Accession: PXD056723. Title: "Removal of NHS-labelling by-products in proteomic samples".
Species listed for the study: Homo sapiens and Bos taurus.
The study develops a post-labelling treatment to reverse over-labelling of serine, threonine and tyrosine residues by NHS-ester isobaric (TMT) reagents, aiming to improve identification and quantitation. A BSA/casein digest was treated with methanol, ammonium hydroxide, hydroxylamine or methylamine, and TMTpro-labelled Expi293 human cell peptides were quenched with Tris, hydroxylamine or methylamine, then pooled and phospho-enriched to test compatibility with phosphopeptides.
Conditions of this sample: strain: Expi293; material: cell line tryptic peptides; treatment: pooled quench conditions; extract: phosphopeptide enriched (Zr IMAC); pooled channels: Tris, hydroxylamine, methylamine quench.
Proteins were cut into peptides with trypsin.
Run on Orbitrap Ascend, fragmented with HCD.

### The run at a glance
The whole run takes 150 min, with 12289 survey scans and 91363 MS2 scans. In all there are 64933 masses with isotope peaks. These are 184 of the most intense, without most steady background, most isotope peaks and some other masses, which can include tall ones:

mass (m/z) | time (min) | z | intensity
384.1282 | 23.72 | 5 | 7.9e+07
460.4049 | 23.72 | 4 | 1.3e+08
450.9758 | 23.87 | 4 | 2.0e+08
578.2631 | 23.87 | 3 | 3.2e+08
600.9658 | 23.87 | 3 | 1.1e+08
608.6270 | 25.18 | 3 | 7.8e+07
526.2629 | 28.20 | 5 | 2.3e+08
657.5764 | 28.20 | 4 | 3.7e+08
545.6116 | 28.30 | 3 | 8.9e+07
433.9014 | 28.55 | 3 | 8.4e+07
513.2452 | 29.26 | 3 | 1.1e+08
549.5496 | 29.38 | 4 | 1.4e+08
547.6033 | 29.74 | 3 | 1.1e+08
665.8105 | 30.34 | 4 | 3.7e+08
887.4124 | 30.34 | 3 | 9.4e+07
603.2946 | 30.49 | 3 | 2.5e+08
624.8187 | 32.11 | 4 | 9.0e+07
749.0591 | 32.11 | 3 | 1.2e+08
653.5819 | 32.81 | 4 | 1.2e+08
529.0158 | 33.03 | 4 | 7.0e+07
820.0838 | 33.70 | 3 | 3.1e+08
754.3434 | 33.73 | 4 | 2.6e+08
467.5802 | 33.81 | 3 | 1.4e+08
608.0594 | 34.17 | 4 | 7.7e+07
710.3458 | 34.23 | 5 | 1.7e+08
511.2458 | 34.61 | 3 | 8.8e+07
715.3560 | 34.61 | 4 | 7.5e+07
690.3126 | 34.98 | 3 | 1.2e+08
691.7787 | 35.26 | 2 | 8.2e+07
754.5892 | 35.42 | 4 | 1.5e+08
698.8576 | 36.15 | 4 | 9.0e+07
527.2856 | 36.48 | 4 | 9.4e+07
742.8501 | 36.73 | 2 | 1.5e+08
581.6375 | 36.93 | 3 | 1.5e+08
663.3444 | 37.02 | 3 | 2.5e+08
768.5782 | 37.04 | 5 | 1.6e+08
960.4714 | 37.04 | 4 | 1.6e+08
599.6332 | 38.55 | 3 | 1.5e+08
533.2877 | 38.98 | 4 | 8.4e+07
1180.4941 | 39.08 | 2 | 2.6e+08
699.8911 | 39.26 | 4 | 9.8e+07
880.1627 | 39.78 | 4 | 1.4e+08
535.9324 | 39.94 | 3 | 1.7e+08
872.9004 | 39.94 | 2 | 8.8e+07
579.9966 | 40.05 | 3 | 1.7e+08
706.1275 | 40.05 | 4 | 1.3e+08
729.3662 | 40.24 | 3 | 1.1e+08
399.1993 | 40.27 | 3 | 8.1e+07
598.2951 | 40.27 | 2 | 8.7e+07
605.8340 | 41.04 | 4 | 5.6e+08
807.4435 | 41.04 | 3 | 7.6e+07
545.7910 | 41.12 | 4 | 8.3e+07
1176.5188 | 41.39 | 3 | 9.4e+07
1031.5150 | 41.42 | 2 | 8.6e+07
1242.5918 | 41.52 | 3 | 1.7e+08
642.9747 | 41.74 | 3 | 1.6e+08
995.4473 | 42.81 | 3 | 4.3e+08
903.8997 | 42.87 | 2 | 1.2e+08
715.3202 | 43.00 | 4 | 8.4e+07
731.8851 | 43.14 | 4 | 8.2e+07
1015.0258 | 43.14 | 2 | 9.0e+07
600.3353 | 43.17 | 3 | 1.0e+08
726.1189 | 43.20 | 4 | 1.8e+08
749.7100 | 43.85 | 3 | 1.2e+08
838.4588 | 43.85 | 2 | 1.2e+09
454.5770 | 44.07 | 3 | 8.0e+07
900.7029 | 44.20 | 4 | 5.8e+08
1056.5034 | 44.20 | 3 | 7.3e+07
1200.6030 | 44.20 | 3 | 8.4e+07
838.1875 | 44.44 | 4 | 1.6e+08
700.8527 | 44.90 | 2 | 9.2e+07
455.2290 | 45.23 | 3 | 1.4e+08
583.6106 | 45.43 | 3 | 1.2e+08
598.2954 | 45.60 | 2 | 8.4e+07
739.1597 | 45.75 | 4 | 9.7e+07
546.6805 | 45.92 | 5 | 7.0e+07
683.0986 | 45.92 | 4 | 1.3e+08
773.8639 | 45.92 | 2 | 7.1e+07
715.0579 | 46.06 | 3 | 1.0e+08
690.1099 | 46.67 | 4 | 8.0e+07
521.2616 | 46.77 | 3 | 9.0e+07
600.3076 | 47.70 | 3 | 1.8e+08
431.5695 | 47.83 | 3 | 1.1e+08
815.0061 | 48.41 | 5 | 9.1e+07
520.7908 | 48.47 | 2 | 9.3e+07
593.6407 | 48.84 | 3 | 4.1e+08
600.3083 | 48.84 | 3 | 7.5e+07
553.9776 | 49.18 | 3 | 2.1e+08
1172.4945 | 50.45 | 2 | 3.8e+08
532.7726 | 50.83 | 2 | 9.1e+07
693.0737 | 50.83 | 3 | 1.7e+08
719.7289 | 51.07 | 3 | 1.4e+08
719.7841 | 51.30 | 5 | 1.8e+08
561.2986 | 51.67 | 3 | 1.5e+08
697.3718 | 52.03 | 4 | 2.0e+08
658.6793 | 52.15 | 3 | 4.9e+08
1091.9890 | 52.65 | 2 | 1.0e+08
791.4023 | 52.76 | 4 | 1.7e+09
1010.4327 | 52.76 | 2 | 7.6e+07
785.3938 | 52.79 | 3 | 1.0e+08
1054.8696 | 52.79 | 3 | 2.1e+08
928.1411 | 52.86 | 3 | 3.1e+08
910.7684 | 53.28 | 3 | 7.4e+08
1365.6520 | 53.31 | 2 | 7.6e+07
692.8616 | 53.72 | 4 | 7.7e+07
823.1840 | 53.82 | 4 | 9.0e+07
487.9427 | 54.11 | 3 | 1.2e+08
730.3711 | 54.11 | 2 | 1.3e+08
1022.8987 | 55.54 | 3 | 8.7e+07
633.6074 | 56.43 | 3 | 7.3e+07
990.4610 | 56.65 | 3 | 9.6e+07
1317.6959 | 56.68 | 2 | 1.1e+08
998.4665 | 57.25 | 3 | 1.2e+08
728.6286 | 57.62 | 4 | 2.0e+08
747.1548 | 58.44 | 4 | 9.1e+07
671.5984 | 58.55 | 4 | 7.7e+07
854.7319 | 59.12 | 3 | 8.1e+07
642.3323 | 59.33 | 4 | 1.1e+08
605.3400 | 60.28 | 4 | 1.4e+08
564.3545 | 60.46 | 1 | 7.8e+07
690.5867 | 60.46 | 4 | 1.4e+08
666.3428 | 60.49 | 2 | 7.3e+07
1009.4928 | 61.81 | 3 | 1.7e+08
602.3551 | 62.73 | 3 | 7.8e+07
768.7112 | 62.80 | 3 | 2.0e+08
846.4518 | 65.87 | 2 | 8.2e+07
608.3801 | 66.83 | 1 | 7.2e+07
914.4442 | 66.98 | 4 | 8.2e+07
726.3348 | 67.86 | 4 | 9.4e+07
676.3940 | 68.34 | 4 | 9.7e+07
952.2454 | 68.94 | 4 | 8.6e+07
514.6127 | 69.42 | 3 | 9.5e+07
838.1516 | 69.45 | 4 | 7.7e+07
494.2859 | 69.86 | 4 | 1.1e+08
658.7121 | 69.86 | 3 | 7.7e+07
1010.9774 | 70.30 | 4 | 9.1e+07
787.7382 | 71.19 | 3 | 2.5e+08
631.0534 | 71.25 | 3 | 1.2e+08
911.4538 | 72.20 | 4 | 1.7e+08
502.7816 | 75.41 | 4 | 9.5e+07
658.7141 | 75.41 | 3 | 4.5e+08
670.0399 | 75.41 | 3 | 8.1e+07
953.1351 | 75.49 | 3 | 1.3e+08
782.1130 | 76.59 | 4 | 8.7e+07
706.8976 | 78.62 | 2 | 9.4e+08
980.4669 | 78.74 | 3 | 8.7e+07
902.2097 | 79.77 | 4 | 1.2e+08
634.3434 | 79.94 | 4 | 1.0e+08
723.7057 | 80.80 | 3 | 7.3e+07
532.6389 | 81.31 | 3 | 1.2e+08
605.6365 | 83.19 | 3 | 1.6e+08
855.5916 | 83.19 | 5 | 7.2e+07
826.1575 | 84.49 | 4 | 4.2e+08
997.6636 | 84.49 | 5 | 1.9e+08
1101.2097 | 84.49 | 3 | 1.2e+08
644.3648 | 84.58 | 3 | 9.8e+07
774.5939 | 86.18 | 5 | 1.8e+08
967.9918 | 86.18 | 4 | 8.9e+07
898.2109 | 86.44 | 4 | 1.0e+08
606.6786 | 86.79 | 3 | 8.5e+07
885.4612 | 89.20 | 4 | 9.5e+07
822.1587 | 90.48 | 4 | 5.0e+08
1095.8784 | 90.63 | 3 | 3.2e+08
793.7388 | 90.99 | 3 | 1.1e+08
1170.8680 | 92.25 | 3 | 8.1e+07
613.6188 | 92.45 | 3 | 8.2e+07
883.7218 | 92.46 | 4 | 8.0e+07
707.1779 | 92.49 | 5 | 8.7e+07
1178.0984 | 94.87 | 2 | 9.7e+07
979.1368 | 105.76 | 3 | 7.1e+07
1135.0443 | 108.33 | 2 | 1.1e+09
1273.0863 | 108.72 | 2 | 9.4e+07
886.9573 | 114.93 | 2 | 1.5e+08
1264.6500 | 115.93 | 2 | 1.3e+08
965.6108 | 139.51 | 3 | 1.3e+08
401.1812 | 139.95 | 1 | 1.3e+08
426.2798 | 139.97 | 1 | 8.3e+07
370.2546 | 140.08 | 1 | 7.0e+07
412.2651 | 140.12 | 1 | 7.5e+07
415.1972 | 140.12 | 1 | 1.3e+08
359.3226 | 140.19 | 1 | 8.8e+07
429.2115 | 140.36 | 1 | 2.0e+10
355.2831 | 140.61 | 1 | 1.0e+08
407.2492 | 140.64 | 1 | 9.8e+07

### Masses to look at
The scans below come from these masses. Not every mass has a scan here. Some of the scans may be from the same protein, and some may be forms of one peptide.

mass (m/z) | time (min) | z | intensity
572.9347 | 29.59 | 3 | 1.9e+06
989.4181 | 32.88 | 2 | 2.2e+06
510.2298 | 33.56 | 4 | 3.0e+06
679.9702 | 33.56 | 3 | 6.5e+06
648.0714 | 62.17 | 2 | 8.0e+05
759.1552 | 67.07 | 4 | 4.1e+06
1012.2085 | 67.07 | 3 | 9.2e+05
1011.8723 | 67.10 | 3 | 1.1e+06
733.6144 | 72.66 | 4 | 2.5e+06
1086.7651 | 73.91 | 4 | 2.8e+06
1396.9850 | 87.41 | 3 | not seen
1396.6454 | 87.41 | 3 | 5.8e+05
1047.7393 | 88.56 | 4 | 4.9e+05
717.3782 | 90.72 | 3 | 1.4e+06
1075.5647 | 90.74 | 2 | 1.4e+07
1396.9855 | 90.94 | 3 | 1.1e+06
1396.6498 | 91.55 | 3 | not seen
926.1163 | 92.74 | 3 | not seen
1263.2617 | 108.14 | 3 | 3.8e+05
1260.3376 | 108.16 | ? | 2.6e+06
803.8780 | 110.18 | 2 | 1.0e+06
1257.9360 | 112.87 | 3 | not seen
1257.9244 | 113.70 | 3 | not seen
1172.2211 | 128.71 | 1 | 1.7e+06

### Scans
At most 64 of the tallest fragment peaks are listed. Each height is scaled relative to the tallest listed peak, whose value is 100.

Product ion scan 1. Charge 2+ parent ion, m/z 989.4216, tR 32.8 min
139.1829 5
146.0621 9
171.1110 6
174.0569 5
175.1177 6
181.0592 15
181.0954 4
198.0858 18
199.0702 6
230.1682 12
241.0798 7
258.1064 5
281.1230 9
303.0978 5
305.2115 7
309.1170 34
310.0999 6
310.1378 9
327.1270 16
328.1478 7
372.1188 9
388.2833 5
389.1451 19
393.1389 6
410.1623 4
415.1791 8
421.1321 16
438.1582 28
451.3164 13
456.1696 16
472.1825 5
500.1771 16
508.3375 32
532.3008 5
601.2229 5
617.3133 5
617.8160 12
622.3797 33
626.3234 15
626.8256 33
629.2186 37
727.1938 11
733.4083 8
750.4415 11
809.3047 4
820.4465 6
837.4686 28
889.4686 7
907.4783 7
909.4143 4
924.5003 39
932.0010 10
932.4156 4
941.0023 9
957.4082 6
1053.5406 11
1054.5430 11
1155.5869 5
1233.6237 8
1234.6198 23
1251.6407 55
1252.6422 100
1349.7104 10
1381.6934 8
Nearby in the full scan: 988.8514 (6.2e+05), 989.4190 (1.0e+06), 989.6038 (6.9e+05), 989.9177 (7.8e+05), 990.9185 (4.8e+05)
Best candidate: (ac)-MES(ph)QEPTESSQNGK(tmtpro), 0.99
Source protein: ADP-sugar pyrophosphatase (NUDT5, Q9UKK9)
Annotation: 451.3164: y1, 508.3375: y2, 622.3797: y3, 750.4415: y4, 837.4686: y5, 924.5003: y6, 1053.5406: y7, 1251.6407: y9, 626.3234: y9^2, 174.0569: b1, 303.0978: b2, 727.1938: b5, 733.4083: y4-17, 820.4465: y5-17, 907.4783: y6-17, 1233.6237: y9-18, 1234.6198: y9-17, 617.3133: y9-18^2, 617.8160: y9-17^2, 372.1188: b3-98, 500.1771: b4-98, 629.2186: b5-98, 146.0621: a1, 258.1064: int QE, 310.1378: int EPT-18, 328.1478: int EPT, 415.1791: int PTES, 305.2115: cleaved tag, 1054.5430: y7 iso1

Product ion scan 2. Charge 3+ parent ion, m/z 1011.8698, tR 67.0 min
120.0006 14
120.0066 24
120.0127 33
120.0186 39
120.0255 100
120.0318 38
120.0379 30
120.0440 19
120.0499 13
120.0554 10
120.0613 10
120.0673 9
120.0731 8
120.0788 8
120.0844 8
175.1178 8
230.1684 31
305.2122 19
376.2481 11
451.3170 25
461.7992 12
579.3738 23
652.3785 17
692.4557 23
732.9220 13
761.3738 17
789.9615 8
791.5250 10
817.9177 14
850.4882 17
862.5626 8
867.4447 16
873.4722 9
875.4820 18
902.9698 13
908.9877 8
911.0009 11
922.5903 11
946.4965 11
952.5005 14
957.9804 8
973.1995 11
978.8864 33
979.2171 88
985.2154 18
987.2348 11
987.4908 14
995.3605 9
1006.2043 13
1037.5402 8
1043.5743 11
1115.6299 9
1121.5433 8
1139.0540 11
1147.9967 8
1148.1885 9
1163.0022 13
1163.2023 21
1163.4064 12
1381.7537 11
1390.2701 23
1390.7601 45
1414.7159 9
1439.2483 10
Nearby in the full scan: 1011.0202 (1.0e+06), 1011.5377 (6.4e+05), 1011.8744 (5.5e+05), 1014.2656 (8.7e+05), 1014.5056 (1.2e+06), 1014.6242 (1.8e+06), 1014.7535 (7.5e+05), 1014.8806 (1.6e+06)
Best candidate: (tmtpro)-GQEHK(tmtpro)YLLGDAPVS(ph)PSSQK(tmtpro), 0.90 / (tmtpro)-AGGK(tmtpro)PSQS(ph)PSQEAAGEAVLGAK(tmtpro) at M+1, 0.05
The fragments do not clearly separate these candidates.
Source protein: Telomeric repeat-binding factor 2-interacting protein 1 (TERF2IP, Q9NYB0)
Annotation for the leading candidate: 451.3170: y1, 579.3738: y2, 850.4882: y5, 732.9220: b7^2, 875.4820: b10^2, 911.0009: b11^2, 1115.6299: y8-98, 1043.5743: b14-98^2, 979.2171: parent-98^3, 1006.2043: parent-17^3, 305.2122: cleaved tag

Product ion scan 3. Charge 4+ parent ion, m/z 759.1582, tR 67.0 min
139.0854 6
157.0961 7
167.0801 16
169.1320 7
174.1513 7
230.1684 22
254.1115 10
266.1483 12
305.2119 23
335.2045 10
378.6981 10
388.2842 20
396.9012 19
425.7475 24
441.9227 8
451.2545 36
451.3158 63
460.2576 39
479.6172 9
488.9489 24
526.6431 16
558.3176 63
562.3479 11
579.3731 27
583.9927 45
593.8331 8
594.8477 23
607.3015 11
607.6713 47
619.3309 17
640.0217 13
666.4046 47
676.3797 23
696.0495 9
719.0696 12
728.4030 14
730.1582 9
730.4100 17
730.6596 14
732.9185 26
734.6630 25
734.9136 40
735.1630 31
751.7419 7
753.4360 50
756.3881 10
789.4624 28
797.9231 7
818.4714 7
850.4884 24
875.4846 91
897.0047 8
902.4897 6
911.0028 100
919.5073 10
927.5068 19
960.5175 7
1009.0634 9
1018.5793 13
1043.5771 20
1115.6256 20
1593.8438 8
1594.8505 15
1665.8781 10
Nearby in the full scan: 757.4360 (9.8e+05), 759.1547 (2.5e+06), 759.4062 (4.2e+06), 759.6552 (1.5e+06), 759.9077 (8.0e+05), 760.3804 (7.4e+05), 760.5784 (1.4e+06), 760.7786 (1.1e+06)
Same neutral mass as scan 2, in a different charge state and at about the same time. Recurring here: scan 2's b7^2, b10^2, b11^2, y1, y2 and y5.
Best candidate: (tmtpro)-GQEHK(tmtpro)YLLGDAPVS(ph)PSSQK(tmtpro), 0.99
Source protein: Telomeric repeat-binding factor 2-interacting protein 1 (TERF2IP, Q9NYB0)
Annotation: 451.3158: y1, 579.3731: y2, 666.4046: y3, 753.4360: y4, 850.4884: y5, 425.7475: y5^2, 607.3015: y8^2, 619.3309: b3, 756.3881: b4, 378.6981: b4^2, 594.8477: b5^2, 396.9012: b5^3, 676.3797: b6^2, 451.2545: b6^3, 732.9185: b7^2, 488.9489: b7^3, 789.4624: b8^2, 526.6431: b8^3, 875.4846: b10^2, 583.9927: b10^3, 911.0028: b11^2, 607.6713: b11^3, 640.0217: b12^3, 1009.0634: b13^2, 562.3479: y2-17, 919.5073: y6-98, 460.2576: y6-98^2, 1018.5793: y7-98, 1115.6256: y8-98, 558.3176: y8-98^2, 593.8331: y9-98^2, 902.4897: b11-17^2, 1043.5771: b14-98^2, 734.6630: parent-98^4, 305.2119: cleaved tag, 734.9136: parent-98^4 iso1, 735.1630: parent-98^4 iso2

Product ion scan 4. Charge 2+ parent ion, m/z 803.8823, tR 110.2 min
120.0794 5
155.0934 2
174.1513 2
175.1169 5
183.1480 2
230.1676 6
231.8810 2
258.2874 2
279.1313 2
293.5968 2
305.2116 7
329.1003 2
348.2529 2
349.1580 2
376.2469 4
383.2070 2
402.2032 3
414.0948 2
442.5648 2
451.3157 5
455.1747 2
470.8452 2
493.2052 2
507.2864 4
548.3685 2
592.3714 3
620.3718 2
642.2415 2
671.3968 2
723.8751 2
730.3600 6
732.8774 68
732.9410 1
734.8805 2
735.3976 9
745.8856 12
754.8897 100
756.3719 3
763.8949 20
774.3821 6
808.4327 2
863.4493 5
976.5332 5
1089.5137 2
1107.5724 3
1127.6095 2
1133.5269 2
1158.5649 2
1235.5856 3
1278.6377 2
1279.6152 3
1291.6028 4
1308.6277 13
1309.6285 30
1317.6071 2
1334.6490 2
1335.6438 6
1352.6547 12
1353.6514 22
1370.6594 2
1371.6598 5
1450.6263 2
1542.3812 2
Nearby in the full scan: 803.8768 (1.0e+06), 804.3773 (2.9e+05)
Best candidate: (tmtpro)-AMLDQLMGTS(ph)R, 0.70 / (tmtpro)-AMLDQLMGT(ph)SR, 0.30
The peaks do not settle the modification site.
Source protein: Putative RNA-binding protein Luc7-like 2 (LUC7L2, Q9Y383)
Annotation for the leading candidate: 175.1169: y1, 376.2469: b1, 507.2864: b2, 620.3718: b3, 735.3976: b4, 863.4493: b5, 976.5332: b6, 1107.5724: b7, 402.2032: y4-98, 774.3821: y7-98, 1133.5269: y10-98, 1334.6490: b10-98, 348.2529: a1, 592.3714: a3, 754.8897: parent-98^2, 305.2116: cleaved tag

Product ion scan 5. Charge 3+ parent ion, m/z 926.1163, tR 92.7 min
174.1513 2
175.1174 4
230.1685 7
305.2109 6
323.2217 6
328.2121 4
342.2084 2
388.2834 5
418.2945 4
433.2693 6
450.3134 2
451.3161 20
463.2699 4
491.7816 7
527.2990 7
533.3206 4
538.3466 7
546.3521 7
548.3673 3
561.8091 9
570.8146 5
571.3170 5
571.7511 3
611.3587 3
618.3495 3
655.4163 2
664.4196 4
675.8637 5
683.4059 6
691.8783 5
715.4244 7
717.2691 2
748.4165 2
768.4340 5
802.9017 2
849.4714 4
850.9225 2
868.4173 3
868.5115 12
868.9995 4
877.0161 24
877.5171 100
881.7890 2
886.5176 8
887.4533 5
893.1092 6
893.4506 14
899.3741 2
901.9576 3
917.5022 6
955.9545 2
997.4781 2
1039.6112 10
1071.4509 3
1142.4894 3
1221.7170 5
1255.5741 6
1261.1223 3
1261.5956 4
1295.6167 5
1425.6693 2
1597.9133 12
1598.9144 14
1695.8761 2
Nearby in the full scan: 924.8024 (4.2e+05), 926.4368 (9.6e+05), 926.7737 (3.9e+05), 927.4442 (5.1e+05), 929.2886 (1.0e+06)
Best candidate: (tmtpro)-QLHLEGASLELS(ph)DDDTESK(tmtpro) at M+1, 0.95
Source protein: Myosin-10 (MYH10, P35580)
Annotation: 451.3161: y1, 538.3466: y2, 768.4340: y4, 433.2693: b1, 546.3521: b2, 683.4059: b3, 342.2084: b3^2, 463.2699: b5^2, 491.7816: b6^2, 527.2990: b7^2, 570.8146: b8^2, 691.8783: b10^2, 748.4165: b11^2, 1295.6167: y9-98, 561.8091: b8-18^2, 618.3495: b9-18^2, 655.4163: a3, 305.2109: cleaved tag, 571.3170: b8^2 iso1

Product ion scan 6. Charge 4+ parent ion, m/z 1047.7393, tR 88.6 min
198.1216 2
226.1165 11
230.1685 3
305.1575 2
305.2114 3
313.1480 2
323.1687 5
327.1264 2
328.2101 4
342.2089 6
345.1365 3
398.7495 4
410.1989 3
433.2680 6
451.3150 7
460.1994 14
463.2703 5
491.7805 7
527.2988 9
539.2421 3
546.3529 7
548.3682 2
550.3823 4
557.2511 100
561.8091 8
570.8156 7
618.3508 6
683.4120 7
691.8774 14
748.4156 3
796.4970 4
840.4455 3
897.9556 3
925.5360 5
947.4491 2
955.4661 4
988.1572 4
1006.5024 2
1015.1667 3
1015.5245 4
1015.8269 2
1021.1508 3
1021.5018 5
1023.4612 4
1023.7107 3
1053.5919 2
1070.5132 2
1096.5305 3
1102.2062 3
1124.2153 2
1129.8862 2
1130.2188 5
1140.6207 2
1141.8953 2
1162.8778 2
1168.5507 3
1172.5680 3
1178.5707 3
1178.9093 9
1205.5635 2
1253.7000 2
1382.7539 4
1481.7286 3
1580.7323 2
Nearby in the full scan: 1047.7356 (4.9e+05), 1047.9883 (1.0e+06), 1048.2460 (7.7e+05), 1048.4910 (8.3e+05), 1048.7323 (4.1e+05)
Best candidate: (tmtpro)-QLHLEGASLELS(ph)DDDTESK(tmtpro)TSDVNETQPPQSE, 0.98
Source protein: Myosin-10 (MYH10, P35580)
Annotation: 460.1994: y4, 557.2511: y5, 433.2680: b1, 546.3529: b2, 683.4120: b3, 342.2089: b3^2, 796.4970: b4, 398.7495: b4^2, 925.5360: b5, 463.2703: b5^2, 491.7805: b6^2, 1053.5919: b7, 527.2988: b7^2, 1140.6207: b8, 570.8156: b8^2, 1253.7000: b9, 1382.7539: b10, 691.8774: b10^2, 748.4156: b11^2, 1168.5507: b26^3, 345.1365: y3-18, 539.2421: y5-18, 561.8091: b8-18^2, 618.3508: b9-18^2, 840.4455: b13-98^2, 897.9556: b14-98^2, 955.4661: b15-98^2, 1070.5132: b17-98^2, 1481.7286: b22-98^2, 198.1216: int QP-28, 226.1165: int QP, 313.1480: int PQS, 323.1687: int QPP, 410.1989: int PPQS, 305.2114: cleaved tag

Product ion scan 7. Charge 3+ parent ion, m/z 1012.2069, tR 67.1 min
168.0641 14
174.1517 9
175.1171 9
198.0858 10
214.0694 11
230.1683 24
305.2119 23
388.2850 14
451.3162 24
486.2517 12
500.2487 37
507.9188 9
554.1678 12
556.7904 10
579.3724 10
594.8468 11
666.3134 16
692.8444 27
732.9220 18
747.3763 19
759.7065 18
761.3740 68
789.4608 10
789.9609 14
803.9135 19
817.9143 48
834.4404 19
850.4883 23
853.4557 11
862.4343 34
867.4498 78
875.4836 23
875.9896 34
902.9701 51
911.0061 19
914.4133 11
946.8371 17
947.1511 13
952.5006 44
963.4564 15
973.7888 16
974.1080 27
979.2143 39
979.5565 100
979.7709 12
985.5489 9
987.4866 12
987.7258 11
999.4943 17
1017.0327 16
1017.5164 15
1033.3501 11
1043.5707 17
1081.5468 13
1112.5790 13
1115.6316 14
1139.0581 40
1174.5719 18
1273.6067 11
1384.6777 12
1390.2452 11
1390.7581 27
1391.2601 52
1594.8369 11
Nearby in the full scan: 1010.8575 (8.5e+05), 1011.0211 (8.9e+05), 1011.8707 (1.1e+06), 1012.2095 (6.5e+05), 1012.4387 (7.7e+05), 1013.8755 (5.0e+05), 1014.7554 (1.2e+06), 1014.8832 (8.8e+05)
Best candidate: (tmtpro)-GQEHK(tmtpro)YLLGDAPVS(ph)PSSQK(tmtpro) at M+1, 0.90
Source protein: Telomeric repeat-binding factor 2-interacting protein 1 (TERF2IP, Q9NYB0)
Annotation: 451.3162: y1, 579.3724: y2, 850.4883: y5, 594.8468: b5^2, 732.9220: b7^2, 789.4608: b8^2, 875.4836: b10^2, 911.0061: b11^2, 1115.6316: y8-98, 1043.5707: b14-98^2, 979.2143: parent-98^3, 305.2119: cleaved tag, 789.9609: b8^2 iso1, 875.9896: b10^2 iso1, 979.5565: parent-98^3 iso1

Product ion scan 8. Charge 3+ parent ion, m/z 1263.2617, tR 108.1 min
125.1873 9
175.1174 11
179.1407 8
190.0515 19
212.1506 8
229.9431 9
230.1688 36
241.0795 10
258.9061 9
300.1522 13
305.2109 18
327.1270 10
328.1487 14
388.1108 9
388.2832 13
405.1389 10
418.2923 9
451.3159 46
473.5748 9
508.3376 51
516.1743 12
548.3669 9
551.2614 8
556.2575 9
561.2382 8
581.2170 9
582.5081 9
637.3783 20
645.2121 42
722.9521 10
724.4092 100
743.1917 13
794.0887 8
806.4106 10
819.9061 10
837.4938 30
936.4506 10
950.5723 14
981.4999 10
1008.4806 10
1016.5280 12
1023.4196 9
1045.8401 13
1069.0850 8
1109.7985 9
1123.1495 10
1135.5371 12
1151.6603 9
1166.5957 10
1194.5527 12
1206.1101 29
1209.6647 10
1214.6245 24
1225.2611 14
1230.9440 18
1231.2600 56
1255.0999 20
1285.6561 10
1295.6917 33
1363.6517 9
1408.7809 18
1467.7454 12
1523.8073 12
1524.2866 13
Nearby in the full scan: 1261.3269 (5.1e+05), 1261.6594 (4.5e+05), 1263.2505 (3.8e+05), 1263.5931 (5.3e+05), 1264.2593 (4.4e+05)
Best candidate: (ac)-M(ox)ES(ph)QEPTESSQNGK(tmtpro)QYIISEELISEGK(tmtpro), 0.98
Source protein: ADP-sugar pyrophosphatase (NUDT5, Q9UKK9)
Annotation: 451.3159: y1, 508.3376: y2, 637.3783: y3, 724.4092: y4, 837.4938: y5, 950.5723: y6, 1295.6917: y9, 1408.7809: y10, 1123.1495: y14^2, 1151.6603: y15^2, 190.0515: b1, 743.1917: b5, 388.1108: b3-98, 516.1743: b4-98, 645.2121: b5-98, 328.1487: int EPT, 305.2109: cleaved tag

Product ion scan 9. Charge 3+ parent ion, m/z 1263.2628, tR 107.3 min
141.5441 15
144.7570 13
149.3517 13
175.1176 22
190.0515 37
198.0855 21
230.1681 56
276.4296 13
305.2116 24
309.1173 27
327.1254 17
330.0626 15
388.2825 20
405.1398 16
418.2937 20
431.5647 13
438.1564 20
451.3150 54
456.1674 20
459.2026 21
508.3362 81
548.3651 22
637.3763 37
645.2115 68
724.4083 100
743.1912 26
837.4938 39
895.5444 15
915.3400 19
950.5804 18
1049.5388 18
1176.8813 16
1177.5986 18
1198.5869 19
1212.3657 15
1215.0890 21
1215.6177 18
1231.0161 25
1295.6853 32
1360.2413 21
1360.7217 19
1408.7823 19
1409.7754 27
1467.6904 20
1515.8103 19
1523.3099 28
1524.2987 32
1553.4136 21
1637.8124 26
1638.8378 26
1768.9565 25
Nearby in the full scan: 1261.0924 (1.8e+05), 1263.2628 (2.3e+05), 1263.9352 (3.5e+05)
Same precursor as scan 8. Recurring here: scan 8's y1, y2, y3, y4, y5, y6, y9 and y10.
Best candidate: (ac)-M(ox)ES(ph)QEPTESSQNGK(tmtpro)QYIISEELISEGK(tmtpro), 0.90
Source protein: ADP-sugar pyrophosphatase (NUDT5, Q9UKK9)
Annotation: 451.3150: y1, 508.3362: y2, 637.3763: y3, 724.4083: y4, 837.4938: y5, 950.5804: y6, 1295.6853: y9, 1408.7823: y10, 1523.3099: y22^2, 190.0515: b1, 743.1912: b5, 645.2115: b5-98, 459.2026: int ISEE, 305.2116: cleaved tag, 1409.7754: y10 iso1

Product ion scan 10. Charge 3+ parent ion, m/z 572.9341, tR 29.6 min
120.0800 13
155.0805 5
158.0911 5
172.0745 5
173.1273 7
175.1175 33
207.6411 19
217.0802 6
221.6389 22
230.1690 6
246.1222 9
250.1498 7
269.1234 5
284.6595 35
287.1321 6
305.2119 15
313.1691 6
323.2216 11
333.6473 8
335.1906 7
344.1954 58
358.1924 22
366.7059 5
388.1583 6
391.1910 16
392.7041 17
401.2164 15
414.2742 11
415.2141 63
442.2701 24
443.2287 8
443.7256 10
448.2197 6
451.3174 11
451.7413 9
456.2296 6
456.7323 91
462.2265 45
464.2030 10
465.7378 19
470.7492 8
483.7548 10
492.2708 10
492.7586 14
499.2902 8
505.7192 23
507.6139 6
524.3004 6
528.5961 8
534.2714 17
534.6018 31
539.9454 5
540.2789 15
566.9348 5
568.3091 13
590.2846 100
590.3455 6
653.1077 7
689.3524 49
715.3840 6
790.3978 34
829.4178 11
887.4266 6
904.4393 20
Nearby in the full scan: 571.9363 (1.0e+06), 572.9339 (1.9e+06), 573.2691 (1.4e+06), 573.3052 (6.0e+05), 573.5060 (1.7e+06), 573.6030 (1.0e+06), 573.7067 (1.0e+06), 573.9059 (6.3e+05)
Best candidate: (tmtpro)-HGS(ph)FNTVQASER, 0.99
Source protein: Transcription factor E2F7 (E2F7, Q96AV8)
Annotation: 175.1175: y1, 391.1910: y3, 462.2265: y4, 590.2846: y5, 689.3524: y6, 790.3978: y7, 904.4393: y8, 442.2701: b1, 221.6389: b1^2, 499.2902: b2, 250.1498: b2^2, 333.6473: b3^2, 464.2030: b5^2, 158.0911: y1-17, 287.1321: y2-17, 568.3091: b3-98, 284.6595: b3-98^2, 715.3840: b4-98, 358.1924: b4-98^2, 829.4178: b5-98, 415.2141: b5-98^2, 465.7378: b6-98^2, 505.7192: b6-18^2, 414.2742: a1, 540.2789: parent-98^3, 566.9348: parent-18^3, 217.0802: int SE, 120.0800: imm F, 305.2119: cleaved tag

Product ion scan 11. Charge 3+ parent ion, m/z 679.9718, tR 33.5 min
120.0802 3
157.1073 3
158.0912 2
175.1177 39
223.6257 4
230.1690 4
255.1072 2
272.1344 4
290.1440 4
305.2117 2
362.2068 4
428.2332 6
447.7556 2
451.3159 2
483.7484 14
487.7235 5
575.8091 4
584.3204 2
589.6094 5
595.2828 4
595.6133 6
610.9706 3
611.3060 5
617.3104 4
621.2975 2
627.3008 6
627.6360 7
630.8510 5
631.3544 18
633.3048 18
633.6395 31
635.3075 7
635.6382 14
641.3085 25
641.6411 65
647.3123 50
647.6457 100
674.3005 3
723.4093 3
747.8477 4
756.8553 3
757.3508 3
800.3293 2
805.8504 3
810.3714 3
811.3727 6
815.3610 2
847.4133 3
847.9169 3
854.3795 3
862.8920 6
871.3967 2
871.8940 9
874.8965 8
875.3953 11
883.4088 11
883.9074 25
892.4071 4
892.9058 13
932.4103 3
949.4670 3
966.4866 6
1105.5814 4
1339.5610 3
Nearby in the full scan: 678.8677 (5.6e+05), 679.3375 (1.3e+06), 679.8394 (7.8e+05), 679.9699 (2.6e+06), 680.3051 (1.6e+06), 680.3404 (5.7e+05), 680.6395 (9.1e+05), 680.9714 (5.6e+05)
Best candidate: (tmtpro)-FRDQDLAS(ph)C(cam)DRDR, 0.99
Source protein: Putative RNA-binding protein Luc7-like 2 (LUC7L2, Q9Y383)
Annotation: 175.1177: y1, 290.1440: y2, 223.6257: y3^2, 723.4093: b3, 362.2068: b3^2, 966.4866: b5, 483.7484: b5^2, 575.8091: b7^2, 157.1073: y1-18, 158.0912: y1-17, 272.1344: y2-18, 428.2332: y3-18, 487.7235: y8-98^2, 949.4670: b5-17, 747.8477: b10-98^2, 883.4088: b12-98^2, 647.3123: parent-98^3, 674.3005: parent-17^3, 120.0802: imm F, 305.2117: cleaved tag, 647.6457: parent-98^3 iso1

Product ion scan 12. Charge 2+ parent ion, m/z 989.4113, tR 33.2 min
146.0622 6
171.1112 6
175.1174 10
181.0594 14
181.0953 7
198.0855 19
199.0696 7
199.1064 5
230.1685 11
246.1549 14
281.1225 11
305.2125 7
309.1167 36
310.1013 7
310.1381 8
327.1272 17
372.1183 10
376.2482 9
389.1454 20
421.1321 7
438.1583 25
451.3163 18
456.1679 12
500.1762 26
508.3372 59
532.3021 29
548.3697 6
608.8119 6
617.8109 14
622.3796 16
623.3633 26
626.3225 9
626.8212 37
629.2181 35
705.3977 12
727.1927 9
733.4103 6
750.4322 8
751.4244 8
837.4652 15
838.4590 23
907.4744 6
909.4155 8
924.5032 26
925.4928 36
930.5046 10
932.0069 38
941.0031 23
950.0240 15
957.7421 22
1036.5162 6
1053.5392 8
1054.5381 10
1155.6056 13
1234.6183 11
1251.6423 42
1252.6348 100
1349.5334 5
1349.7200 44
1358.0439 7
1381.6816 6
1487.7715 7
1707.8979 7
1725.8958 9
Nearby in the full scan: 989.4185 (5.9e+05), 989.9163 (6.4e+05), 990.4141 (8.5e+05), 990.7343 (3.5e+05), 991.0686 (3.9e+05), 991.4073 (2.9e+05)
The same precursor as scan 1 and at about the same time. Recurring here: scan 1's y2, y3, y4, y5, y6, y7, y9 and y9^2.
Best candidate: (ac)-MES(ph)QEPTESSQNGK(tmtpro), 0.99
Source protein: ADP-sugar pyrophosphatase (NUDT5, Q9UKK9)
Annotation: 451.3163: y1, 508.3372: y2, 622.3796: y3, 750.4322: y4, 837.4652: y5, 924.5032: y6, 1053.5392: y7, 1251.6423: y9, 626.3225: y9^2, 727.1927: b5, 733.4103: y4-17, 907.4744: y6-17, 1036.5162: y7-17, 1234.6183: y9-17, 617.8109: y9-17^2, 372.1183: b3-98, 500.1762: b4-98, 629.2181: b5-98, 146.0622: a1, 305.2125: cleaved tag, 1054.5381: y7 iso1

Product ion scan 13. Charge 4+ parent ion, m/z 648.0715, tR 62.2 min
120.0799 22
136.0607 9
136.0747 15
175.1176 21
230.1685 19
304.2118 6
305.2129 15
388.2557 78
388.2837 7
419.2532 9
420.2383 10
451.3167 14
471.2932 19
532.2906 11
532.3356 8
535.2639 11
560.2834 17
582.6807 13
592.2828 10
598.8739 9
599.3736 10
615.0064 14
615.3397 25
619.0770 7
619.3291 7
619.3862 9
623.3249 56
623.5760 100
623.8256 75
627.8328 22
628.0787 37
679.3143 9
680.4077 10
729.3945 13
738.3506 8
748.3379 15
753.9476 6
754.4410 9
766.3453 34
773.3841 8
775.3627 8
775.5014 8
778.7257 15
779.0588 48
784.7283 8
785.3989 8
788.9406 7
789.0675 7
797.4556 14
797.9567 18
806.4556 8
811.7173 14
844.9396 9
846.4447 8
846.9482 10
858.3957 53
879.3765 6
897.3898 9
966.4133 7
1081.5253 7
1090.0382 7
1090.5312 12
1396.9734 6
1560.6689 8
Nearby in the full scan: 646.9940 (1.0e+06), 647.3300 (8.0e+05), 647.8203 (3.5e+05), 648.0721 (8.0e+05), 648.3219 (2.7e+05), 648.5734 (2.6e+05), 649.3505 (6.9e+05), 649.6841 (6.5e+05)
Best candidate: (tmtpro)-DDGSSMSFYVRPS(ph)PAK(tmtpro)R at M+1, 0.99
Source protein: Telomeric repeat-binding factor 2-interacting protein 1 (TERF2IP, Q9NYB0)
Annotation: 175.1176: y1, 304.2118: y2^2, 775.5014: y4, 388.2557: y4^2, 729.3945: y9^2, 846.4447: y11^2, 420.2383: b1, 535.2639: b2, 592.2828: b3, 679.3143: b4, 766.3453: b5, 897.3898: b6, 775.3627: b11^2, 471.2932: y6-98^2, 598.8739: y8-98^2, 680.4077: y9-98^2, 753.9476: y10-98^2, 797.4556: y11-98^2, 748.3379: b5-18, 879.3765: b6-18, 966.4133: b7-18, 858.3957: b13-98^2, 738.3506: a5, 623.3249: parent-98^4, 120.0799: imm F, 136.0747: imm Y, 305.2129: cleaved tag, 599.3736: y8-98^2 iso1, 623.5760: parent-98^4 iso1, 623.8256: parent-98^4 iso2, 797.9567: y11-98^2 iso1, 846.9482: y11^2 iso1

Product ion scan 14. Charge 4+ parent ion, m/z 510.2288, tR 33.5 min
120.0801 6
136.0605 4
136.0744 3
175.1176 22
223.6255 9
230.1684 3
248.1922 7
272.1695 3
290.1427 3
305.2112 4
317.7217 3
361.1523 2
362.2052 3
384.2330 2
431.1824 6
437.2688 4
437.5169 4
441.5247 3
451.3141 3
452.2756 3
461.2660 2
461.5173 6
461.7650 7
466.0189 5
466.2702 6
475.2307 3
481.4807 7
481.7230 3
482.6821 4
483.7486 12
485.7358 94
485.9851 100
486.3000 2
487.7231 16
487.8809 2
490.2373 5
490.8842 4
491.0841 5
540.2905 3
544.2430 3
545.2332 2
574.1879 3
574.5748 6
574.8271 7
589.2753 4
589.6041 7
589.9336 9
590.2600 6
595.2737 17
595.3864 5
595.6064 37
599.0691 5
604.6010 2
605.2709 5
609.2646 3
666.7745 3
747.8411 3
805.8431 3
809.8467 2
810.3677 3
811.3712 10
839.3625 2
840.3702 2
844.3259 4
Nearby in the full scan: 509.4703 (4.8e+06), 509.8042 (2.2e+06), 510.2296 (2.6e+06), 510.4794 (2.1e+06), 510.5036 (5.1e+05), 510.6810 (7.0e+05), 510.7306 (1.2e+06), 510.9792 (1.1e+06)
The same neutral mass as scan 11, at another charge and at about the same time. Recurring here: that scan's b3^2, b5^2, y1, y2 and y3^2.
Best candidate: (tmtpro)-FRDQDLAS(ph)C(cam)DRDR, 0.99
Source protein: Putative RNA-binding protein Luc7-like 2 (LUC7L2, Q9Y383)
Annotation: 175.1176: y1, 290.1427: y2, 223.6255: y3^2, 361.1523: y5^2, 452.2756: b1, 362.2052: b3^2, 483.7486: b5^2, 540.2905: b6^2, 544.2430: y4-17, 431.1824: y7-98^2, 487.7231: y8-98^2, 545.2332: y9-98^2, 609.2646: y10-98^2, 666.7745: y11-98^2, 475.2307: b5-17^2, 747.8411: b10-98^2, 485.7358: parent-98^4, 120.0801: imm F, 305.2112: cleaved tag, 485.9851: parent-98^4 iso1

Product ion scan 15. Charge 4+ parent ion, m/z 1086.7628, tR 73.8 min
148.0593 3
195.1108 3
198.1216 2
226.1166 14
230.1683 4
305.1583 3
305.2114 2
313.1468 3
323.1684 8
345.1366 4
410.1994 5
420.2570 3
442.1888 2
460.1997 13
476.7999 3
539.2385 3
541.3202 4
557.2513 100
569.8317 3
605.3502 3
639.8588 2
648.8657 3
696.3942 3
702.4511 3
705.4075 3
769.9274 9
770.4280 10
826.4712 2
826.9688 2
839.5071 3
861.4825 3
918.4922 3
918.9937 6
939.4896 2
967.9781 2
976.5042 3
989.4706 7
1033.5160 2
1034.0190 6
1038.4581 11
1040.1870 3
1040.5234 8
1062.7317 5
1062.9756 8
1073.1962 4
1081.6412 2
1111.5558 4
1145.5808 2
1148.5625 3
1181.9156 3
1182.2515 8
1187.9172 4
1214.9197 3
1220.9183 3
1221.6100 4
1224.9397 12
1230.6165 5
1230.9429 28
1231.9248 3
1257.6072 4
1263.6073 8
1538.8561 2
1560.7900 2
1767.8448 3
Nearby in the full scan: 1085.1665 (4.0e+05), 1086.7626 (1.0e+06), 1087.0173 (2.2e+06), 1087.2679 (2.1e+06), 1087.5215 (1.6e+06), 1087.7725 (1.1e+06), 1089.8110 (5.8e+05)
Against scan 6, the neutral mass is about 156.09 Da heavier. Shared peaks include scan 6's y4 and y5. Shifted by that mass, divided by the ion's charge: scan 6's b2 to 702.4511 (b3 here), b3 to 839.5071 (b4 here), b3^2 to 420.2570 (b4^2 here), b4^2 to 476.7999 (b5^2 here), b5 to 1081.6412 (b6 here).
Best candidate: (tmtpro)-RQLHLEGASLELS(ph)DDDTESK(tmtpro)TSDVNETQPPQSE, 0.95
Source protein: Myosin-10 (MYH10, P35580)
Annotation: 148.0593: y1, 460.1997: y4, 557.2513: y5, 702.4511: b3, 839.5071: b4, 420.2570: b4^2, 476.7999: b5^2, 1081.6412: b6, 541.3202: b6^2, 569.8317: b7^2, 605.3502: b8^2, 648.8657: b9^2, 705.4075: b10^2, 1538.8561: b11, 769.9274: b11^2, 826.4712: b12^2, 345.1366: y3-18, 442.1888: y4-18, 539.2385: y5-18, 639.8588: b9-18^2, 696.3942: b10-18^2, 918.4922: b14-98^2, 1033.5160: b16-98^2, 1148.5625: b18-98^2, 195.1108: int PP, 198.1216: int QP-28, 226.1166: int QP, 313.1468: int PQS, 323.1684: int QPP, 410.1994: int PPQS, 305.2114: cleaved tag, 770.4280: b11^2 iso1, 826.9688: b12^2 iso1, 918.9937: b14-98^2 iso1

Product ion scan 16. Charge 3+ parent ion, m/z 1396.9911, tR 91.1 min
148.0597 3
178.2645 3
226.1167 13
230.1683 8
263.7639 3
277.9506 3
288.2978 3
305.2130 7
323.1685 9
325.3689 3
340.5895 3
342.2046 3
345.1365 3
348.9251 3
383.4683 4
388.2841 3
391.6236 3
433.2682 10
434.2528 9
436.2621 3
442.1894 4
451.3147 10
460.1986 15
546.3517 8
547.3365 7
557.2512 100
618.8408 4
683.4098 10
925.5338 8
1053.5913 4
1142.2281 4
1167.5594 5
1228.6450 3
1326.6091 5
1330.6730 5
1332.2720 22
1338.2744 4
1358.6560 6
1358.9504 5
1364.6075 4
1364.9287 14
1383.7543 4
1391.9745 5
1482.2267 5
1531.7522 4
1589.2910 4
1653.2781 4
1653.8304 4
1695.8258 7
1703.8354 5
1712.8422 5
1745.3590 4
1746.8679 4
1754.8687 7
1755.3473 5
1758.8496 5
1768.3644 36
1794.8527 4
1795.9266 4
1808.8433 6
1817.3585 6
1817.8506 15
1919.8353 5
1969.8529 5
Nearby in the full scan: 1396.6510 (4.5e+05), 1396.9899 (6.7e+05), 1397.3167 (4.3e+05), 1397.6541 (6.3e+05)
Best candidate: (tmtpro)-QLHLEGASLELSDDDTESK(tmtpro)TS(ph)DVNETQPPQSE at M+1, 0.20 / (tmtpro)-QLHLEGASLELSDDDTES(ph)K(tmtpro)TSDVNETQPPQSE at M+1, 0.15 / (tmtpro)-QLHLEGASLELS(ph)DDDTESK(tmtpro)TSDVNETQPPQSE at M+1, 0.15 / (tmtpro)-QLHLEGAS(ph)LELSDDDTESK(tmtpro)TSDVNETQPPQSE at M+1, 0.10
The peaks do not settle the modification site.
Source protein: Myosin-10 (MYH10, P35580), if the peptide is right
Annotation for the leading candidate: 148.0597: y1, 460.1986: y4, 557.2512: y5, 433.2682: b1, 546.3517: b2, 683.4098: b3, 342.2046: b3^2, 925.5338: b5, 1053.5913: b7, 345.1365: y3-18, 442.1894: y4-18, 618.8408: b9-17^2, 1330.6730: b19-17^2, 323.1685: int QPP, 305.2130: cleaved tag

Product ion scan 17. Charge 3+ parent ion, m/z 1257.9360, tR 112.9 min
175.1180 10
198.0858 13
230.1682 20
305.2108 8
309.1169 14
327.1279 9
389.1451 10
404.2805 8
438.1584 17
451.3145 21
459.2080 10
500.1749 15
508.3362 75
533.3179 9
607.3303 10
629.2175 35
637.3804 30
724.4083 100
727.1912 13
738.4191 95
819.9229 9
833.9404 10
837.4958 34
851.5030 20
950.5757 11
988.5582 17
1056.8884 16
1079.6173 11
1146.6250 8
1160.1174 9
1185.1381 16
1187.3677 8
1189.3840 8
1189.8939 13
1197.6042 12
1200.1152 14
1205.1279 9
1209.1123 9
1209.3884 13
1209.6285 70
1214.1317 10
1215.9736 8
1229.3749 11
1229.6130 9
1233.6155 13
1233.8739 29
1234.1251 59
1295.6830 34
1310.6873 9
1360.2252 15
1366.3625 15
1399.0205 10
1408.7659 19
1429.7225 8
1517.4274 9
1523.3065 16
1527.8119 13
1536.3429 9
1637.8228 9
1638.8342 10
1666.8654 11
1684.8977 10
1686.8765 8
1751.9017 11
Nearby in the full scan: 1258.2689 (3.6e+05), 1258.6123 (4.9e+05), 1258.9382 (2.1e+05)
Relative to scan 8, this peptide measures about 15.98 Da lighter. Recurring here: that scan's y1, y2, y3, y4, y5, y6, y9 and y10.
Best candidate: (ac)-MES(ph)QEPTESSQNGK(tmtpro)QYIISEELISEGK(tmtpro), 0.90
Source protein: ADP-sugar pyrophosphatase (NUDT5, Q9UKK9)
Annotation: 451.3145: y1, 508.3362: y2, 637.3804: y3, 724.4083: y4, 837.4958: y5, 950.5757: y6, 1079.6173: y7, 1295.6830: y9, 1408.7659: y10, 1684.8977: y12, 1523.3065: y22^2, 727.1912: b5, 500.1749: b4-98, 629.2175: b5-98, 305.2108: cleaved tag

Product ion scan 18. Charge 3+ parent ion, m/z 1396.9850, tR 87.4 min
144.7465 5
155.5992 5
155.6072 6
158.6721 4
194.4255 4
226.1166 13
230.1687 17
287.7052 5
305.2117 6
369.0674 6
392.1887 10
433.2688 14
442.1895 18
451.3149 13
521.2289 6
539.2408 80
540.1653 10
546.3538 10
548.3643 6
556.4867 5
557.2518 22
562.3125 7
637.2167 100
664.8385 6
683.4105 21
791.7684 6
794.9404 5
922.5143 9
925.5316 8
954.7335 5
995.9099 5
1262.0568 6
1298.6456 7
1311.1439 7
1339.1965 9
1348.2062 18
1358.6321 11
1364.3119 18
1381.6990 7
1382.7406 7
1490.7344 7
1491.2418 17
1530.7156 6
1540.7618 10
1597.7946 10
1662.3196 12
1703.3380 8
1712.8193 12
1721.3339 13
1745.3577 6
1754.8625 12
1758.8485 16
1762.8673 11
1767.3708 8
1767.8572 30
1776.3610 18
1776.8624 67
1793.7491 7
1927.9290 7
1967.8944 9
Best candidate: (tmtpro)-QLHLEGASLELSDDDTESK(tmtpro)TSDVN(deam)ETQPPQS(ph)E, 0.50 / (tmtpro)-QLHLEGASLELSDDDTESK(tmtpro)TSDVNETQPPQS(ph)E at M+1, 0.40
Deamidation and a 13C precursor both add about 1 Da.
Source protein: Myosin-10 (MYH10, P35580)
Annotation for the leading candidate: 540.1653: y4, 637.2167: y5, 433.2688: b1, 546.3538: b2, 683.4105: b3, 925.5316: b5, 1382.7406: b10, 1927.9290: b15, 1339.1965: b19^2, 1490.7344: b22^2, 1597.7946: b24^2, 1662.3196: b25^2, 1712.8193: b26^2, 1776.8624: b27^2, 442.1895: y4-98, 539.2408: y5-98, 562.3125: b8-17^2, 1767.8572: b27-18^2, 1364.3119: parent-98^3, 226.1166: int QP, 305.2117: cleaved tag, 1491.2418: b22^2 iso1

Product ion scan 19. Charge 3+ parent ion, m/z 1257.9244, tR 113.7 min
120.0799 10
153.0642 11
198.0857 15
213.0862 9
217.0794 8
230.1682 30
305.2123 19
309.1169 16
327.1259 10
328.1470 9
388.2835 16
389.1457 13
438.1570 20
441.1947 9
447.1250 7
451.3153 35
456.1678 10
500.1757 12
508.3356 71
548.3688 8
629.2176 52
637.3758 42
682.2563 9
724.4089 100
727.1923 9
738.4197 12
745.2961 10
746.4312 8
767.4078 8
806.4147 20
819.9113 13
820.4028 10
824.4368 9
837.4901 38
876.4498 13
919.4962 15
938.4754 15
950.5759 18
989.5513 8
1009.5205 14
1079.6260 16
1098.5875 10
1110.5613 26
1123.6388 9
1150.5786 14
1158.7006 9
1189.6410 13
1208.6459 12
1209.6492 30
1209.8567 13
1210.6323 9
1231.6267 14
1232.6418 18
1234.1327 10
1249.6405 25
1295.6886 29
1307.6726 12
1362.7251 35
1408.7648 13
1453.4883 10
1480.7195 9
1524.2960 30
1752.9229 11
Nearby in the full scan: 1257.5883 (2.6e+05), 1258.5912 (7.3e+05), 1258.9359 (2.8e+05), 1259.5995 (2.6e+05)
The same precursor as scan 17. The peaks in common include that scan's y1, y2, y3, y4, y5, y6, y9 and y10.
Best candidate: (ac)-MES(ph)QEPTESSQNGK(tmtpro)QYIISEELISEGK(tmtpro), 0.90
Source protein: ADP-sugar pyrophosphatase (NUDT5, Q9UKK9)
Annotation: 451.3153: y1, 508.3356: y2, 637.3758: y3, 724.4089: y4, 837.4901: y5, 950.5759: y6, 1208.6459: y8, 1295.6886: y9, 1408.7648: y10, 727.1923: b5, 500.1757: b4-98, 629.2176: b5-98, 217.0794: int ES, 328.1470: int EPT, 305.2123: cleaved tag

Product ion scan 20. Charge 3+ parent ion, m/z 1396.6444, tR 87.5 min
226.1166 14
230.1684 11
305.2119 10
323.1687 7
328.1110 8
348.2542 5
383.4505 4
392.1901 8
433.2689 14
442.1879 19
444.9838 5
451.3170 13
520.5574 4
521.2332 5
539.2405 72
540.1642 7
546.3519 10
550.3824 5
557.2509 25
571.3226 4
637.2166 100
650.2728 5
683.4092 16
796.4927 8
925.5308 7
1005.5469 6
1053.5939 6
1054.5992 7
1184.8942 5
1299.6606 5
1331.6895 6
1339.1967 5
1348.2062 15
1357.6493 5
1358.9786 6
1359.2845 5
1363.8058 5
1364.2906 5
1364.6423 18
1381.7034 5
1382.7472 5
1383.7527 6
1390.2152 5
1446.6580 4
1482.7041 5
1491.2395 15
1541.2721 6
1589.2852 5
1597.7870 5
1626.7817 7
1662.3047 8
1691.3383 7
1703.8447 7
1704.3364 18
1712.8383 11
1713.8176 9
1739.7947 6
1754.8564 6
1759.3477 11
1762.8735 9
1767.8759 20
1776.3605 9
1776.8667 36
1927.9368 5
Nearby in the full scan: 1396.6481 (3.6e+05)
The same neutral mass as scan 6, at another charge. A modification may sit on another residue here, which would move the fragments between the two sites. The peaks in common include that scan's b1, b2, b3, b4, b5, b7 and b10.
Best candidate: (tmtpro)-QLHLEGASLELSDDDTESK(tmtpro)TSDVNETQPPQS(ph)E, 0.90
Source protein: Myosin-10 (MYH10, P35580)
Annotation: 540.1642: y4, 637.2166: y5, 433.2689: b1, 546.3519: b2, 683.4092: b3, 796.4927: b4, 925.5308: b5, 1053.5939: b7, 1382.7472: b10, 1927.9368: b15, 1776.3605: b27^2, 442.1879: y4-98, 539.2405: y5-98, 226.1166: int QP, 323.1687: int QPP, 305.2119: cleaved tag, 1054.5992: b7 iso1, 1383.7527: b10 iso1

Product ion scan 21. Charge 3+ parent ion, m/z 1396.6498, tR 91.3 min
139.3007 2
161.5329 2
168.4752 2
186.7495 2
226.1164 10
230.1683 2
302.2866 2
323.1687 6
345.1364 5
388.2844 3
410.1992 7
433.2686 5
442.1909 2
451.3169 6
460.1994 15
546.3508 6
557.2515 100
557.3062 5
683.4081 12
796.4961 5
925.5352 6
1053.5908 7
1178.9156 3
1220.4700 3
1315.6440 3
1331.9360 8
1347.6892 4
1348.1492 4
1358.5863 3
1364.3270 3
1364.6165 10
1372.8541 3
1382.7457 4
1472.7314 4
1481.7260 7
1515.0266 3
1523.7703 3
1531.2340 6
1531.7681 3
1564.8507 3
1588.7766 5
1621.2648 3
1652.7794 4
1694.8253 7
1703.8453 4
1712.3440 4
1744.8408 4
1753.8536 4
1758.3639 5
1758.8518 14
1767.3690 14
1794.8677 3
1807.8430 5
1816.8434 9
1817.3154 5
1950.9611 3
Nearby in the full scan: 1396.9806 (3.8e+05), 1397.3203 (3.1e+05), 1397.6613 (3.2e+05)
Best candidate: (tmtpro)-QLHLEGASLELS(ph)DDDTESK(tmtpro)TSDVNETQPPQSE, 0.45 / (tmtpro)-QLHLEGASLELSDDDTES(ph)K(tmtpro)TSDVNETQPPQSE, 0.15 / (tmtpro)-QLHLEGASLELSDDDTESK(tmtpro)TS(ph)DVNETQPPQSE, 0.10 / (tmtpro)-QLHLEGASLELSDDDT(ph)ESK(tmtpro)TSDVNETQPPQSE, 0.10
The peaks do not settle the modification site.
Source protein: Myosin-10 (MYH10, P35580), if the peptide is right
Annotation for the leading candidate: 460.1994: y4, 557.2515: y5, 433.2686: b1, 546.3508: b2, 683.4081: b3, 796.4961: b4, 925.5352: b5, 1053.5908: b7, 1382.7457: b10, 345.1364: y3-18, 442.1909: y4-18, 1564.8507: b12-98, 1481.7260: b22-98^2, 1767.3690: b27-98^2, 1807.8430: b27-17^2, 226.1164: int QP, 323.1687: int QPP, 410.1992: int PPQS

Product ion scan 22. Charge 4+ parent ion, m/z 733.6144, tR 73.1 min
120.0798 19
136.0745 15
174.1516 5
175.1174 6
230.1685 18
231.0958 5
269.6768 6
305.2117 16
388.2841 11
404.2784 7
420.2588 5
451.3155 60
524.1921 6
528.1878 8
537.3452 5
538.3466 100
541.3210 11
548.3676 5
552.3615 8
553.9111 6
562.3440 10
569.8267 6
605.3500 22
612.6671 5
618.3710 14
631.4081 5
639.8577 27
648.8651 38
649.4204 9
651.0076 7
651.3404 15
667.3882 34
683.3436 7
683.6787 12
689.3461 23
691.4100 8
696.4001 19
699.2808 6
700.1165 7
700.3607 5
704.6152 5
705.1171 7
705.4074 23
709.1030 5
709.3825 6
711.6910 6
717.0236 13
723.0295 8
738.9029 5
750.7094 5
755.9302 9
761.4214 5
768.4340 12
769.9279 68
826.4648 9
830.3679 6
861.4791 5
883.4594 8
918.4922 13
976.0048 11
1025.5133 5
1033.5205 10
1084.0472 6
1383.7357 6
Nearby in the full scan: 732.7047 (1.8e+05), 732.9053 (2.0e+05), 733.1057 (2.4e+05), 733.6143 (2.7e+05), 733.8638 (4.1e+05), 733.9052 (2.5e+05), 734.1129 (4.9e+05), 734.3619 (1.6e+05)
Best candidate: (tmtpro)-RQLHLEGASLELS(ph)DDDTESK(tmtpro), 0.50 / (tmtpro)-RQLHIEGASLELS(ph)DDDTESK(tmtpro), 0.50
Mass alone cannot separate the I and L versions.
Source protein: Myosin-10 (MYH10, P35580)
Annotation for the leading candidate: 451.3155: y1, 538.3466: y2, 269.6768: y2^2, 667.3882: y3, 768.4340: y4, 883.4594: y5, 420.2588: b4^2, 541.3210: b6^2, 569.8267: b7^2, 605.3500: b8^2, 648.8651: b9^2, 705.4074: b10^2, 769.9279: b11^2, 826.4648: b12^2, 639.8577: b9-18^2, 696.4001: b10-18^2, 761.4214: b11-17^2, 918.4922: b14-98^2, 976.0048: b15-98^2, 1033.5205: b16-98^2, 1084.0472: b17-98^2, 231.0958: int TE, 305.2117: cleaved tag

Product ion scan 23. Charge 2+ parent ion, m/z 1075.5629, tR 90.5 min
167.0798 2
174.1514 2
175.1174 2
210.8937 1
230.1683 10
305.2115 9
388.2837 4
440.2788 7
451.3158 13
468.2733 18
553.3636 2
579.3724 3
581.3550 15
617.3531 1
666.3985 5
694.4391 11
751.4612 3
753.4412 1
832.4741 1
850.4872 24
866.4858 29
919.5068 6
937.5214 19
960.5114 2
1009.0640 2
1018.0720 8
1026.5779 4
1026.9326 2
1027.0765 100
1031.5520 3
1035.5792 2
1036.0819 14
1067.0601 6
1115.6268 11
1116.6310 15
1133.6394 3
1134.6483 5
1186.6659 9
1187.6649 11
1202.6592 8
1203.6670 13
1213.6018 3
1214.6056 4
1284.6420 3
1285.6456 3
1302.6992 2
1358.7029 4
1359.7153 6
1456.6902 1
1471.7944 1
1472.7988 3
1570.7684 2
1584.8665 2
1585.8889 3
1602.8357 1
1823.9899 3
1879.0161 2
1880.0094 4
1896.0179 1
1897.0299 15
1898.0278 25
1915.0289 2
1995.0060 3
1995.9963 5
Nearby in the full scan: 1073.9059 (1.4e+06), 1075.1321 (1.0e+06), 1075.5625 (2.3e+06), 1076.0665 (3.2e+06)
Compared with scan 2, the neutral mass is about 883.48 Da lighter. Shared peaks include scan 2's y1, y2 and y5.
Best candidate: (tmtpro)-YLLGDAPVS(ph)PSSQK(tmtpro), 0.99
Source protein: Telomeric repeat-binding factor 2-interacting protein 1 (TERF2IP, Q9NYB0)
Annotation: 451.3158: y1, 579.3724: y2, 666.3985: y3, 753.4412: y4, 850.4872: y5, 1213.6018: y8, 1284.6420: y9, 1456.6902: y11, 468.2733: b1, 581.3550: b2, 694.4391: b3, 751.4612: b4, 866.4858: b5, 937.5214: b6, 1133.6394: b8, 832.4741: y5-18, 1186.6659: y9-98, 1358.7029: y11-98, 1471.7944: y12-98, 1584.8665: y13-98, 919.5068: b6-18, 1115.6268: b8-18, 1202.6592: b9-98, 440.2788: a1, 553.3636: a2, 1026.5779: parent-98^2, 305.2115: cleaved tag, 1187.6649: y9-98 iso1, 1214.6056: y8 iso1, 1285.6456: y9 iso1, 1359.7153: y11-98 iso1

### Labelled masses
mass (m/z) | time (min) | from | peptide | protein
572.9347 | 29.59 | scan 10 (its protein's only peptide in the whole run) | (tmtpro)-HGS(ph)FNTVQASER | E2F7 (rests on one peptide)
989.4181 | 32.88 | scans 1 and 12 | (ac)-MES(ph)QEPTESSQNGK(tmtpro) | NUDT5
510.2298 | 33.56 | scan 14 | (tmtpro)-FRDQDLAS(ph)C(cam)DRDR | LUC7L2
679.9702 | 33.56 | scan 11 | (tmtpro)-FRDQDLAS(ph)C(cam)DRDR | LUC7L2
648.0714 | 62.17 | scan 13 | (tmtpro)-DDGSSMSFYVRPS(ph)PAK(tmtpro)R at M+1 | TERF2IP
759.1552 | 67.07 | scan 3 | (tmtpro)-GQEHK(tmtpro)YLLGDAPVS(ph)PSSQK(tmtpro) | TERF2IP
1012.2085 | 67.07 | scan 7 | (tmtpro)-GQEHK(tmtpro)YLLGDAPVS(ph)PSSQK(tmtpro) at M+1 | TERF2IP
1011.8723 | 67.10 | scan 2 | (tmtpro)-GQEHK(tmtpro)YLLGDAPVS(ph)PSSQK(tmtpro) | TERF2IP
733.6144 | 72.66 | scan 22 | (tmtpro)-RQLHLEGASLELS(ph)DDDTESK(tmtpro) (I or L uncertain) | MYH10
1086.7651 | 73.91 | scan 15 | (tmtpro)-RQLHLEGASLELS(ph)DDDTESK(tmtpro)TSDVNETQPPQSE | MYH10
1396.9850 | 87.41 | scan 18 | (tmtpro)-QLHLEGASLELSDDDTESK(tmtpro)TSDVN(deam)ETQPPQS(ph)E (uncertain) | MYH10
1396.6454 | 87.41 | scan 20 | (tmtpro)-QLHLEGASLELSDDDTESK(tmtpro)TSDVNETQPPQS(ph)E | MYH10
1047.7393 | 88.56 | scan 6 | (tmtpro)-QLHLEGASLELS(ph)DDDTESK(tmtpro)TSDVNETQPPQSE | MYH10
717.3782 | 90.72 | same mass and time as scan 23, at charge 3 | (tmtpro)-YLLGDAPVS(ph)PSSQK(tmtpro) | TERF2IP
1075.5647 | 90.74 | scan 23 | (tmtpro)-YLLGDAPVS(ph)PSSQK(tmtpro) | TERF2IP
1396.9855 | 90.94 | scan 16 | (tmtpro)-QLHLEGASLELSDDDTESK(tmtpro)TS(ph)DVNETQPPQSE at M+1 (only a guess) | MYH10, if the peptide is right
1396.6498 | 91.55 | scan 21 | (tmtpro)-QLHLEGASLELS(ph)DDDTESK(tmtpro)TSDVNETQPPQSE (only a guess) | MYH10, if the peptide is right
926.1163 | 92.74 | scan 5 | (tmtpro)-QLHLEGASLELS(ph)DDDTESK(tmtpro) at M+1 | MYH10
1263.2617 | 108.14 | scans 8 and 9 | (ac)-M(ox)ES(ph)QEPTESSQNGK(tmtpro)QYIISEELISEGK(tmtpro) | NUDT5
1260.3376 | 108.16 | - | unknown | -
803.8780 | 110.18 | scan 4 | (tmtpro)-AMLDQLMGTS(ph)R (site uncertain) | LUC7L2
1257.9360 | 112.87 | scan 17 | (ac)-MES(ph)QEPTESSQNGK(tmtpro)QYIISEELISEGK(tmtpro) | NUDT5
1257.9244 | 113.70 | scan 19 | (ac)-MES(ph)QEPTESSQNGK(tmtpro)QYIISEELISEGK(tmtpro) | NUDT5
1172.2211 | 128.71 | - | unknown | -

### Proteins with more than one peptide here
- Scans 1, 8, 9, 12, 17 and 19: 2 peptides of ADP-sugar pyrophosphatase (NUDT5, Q9UKK9). These scans cover residues 1-27 of its 219 residues.
- Scans 2, 3, 7, 13 and 23: 3 peptides of Telomeric repeat-binding factor 2-interacting protein 1 (TERF2IP, Q9NYB0). These scans cover residues 24-40 and 190-208 of its 399 residues.
- Scans 4, 11 and 14: 2 peptides of Putative RNA-binding protein Luc7-like 2 (LUC7L2, Q9Y383). These scans cover residues 9-19 and 340-352 of its 392 residues.
- Scans 5, 6, 15, 18, 20 and 22: 4 peptides of Myosin-10 (MYH10, P35580). These scans cover residues 1944-1976 of its 1976 residues. Scans 16 and 21 may belong here too.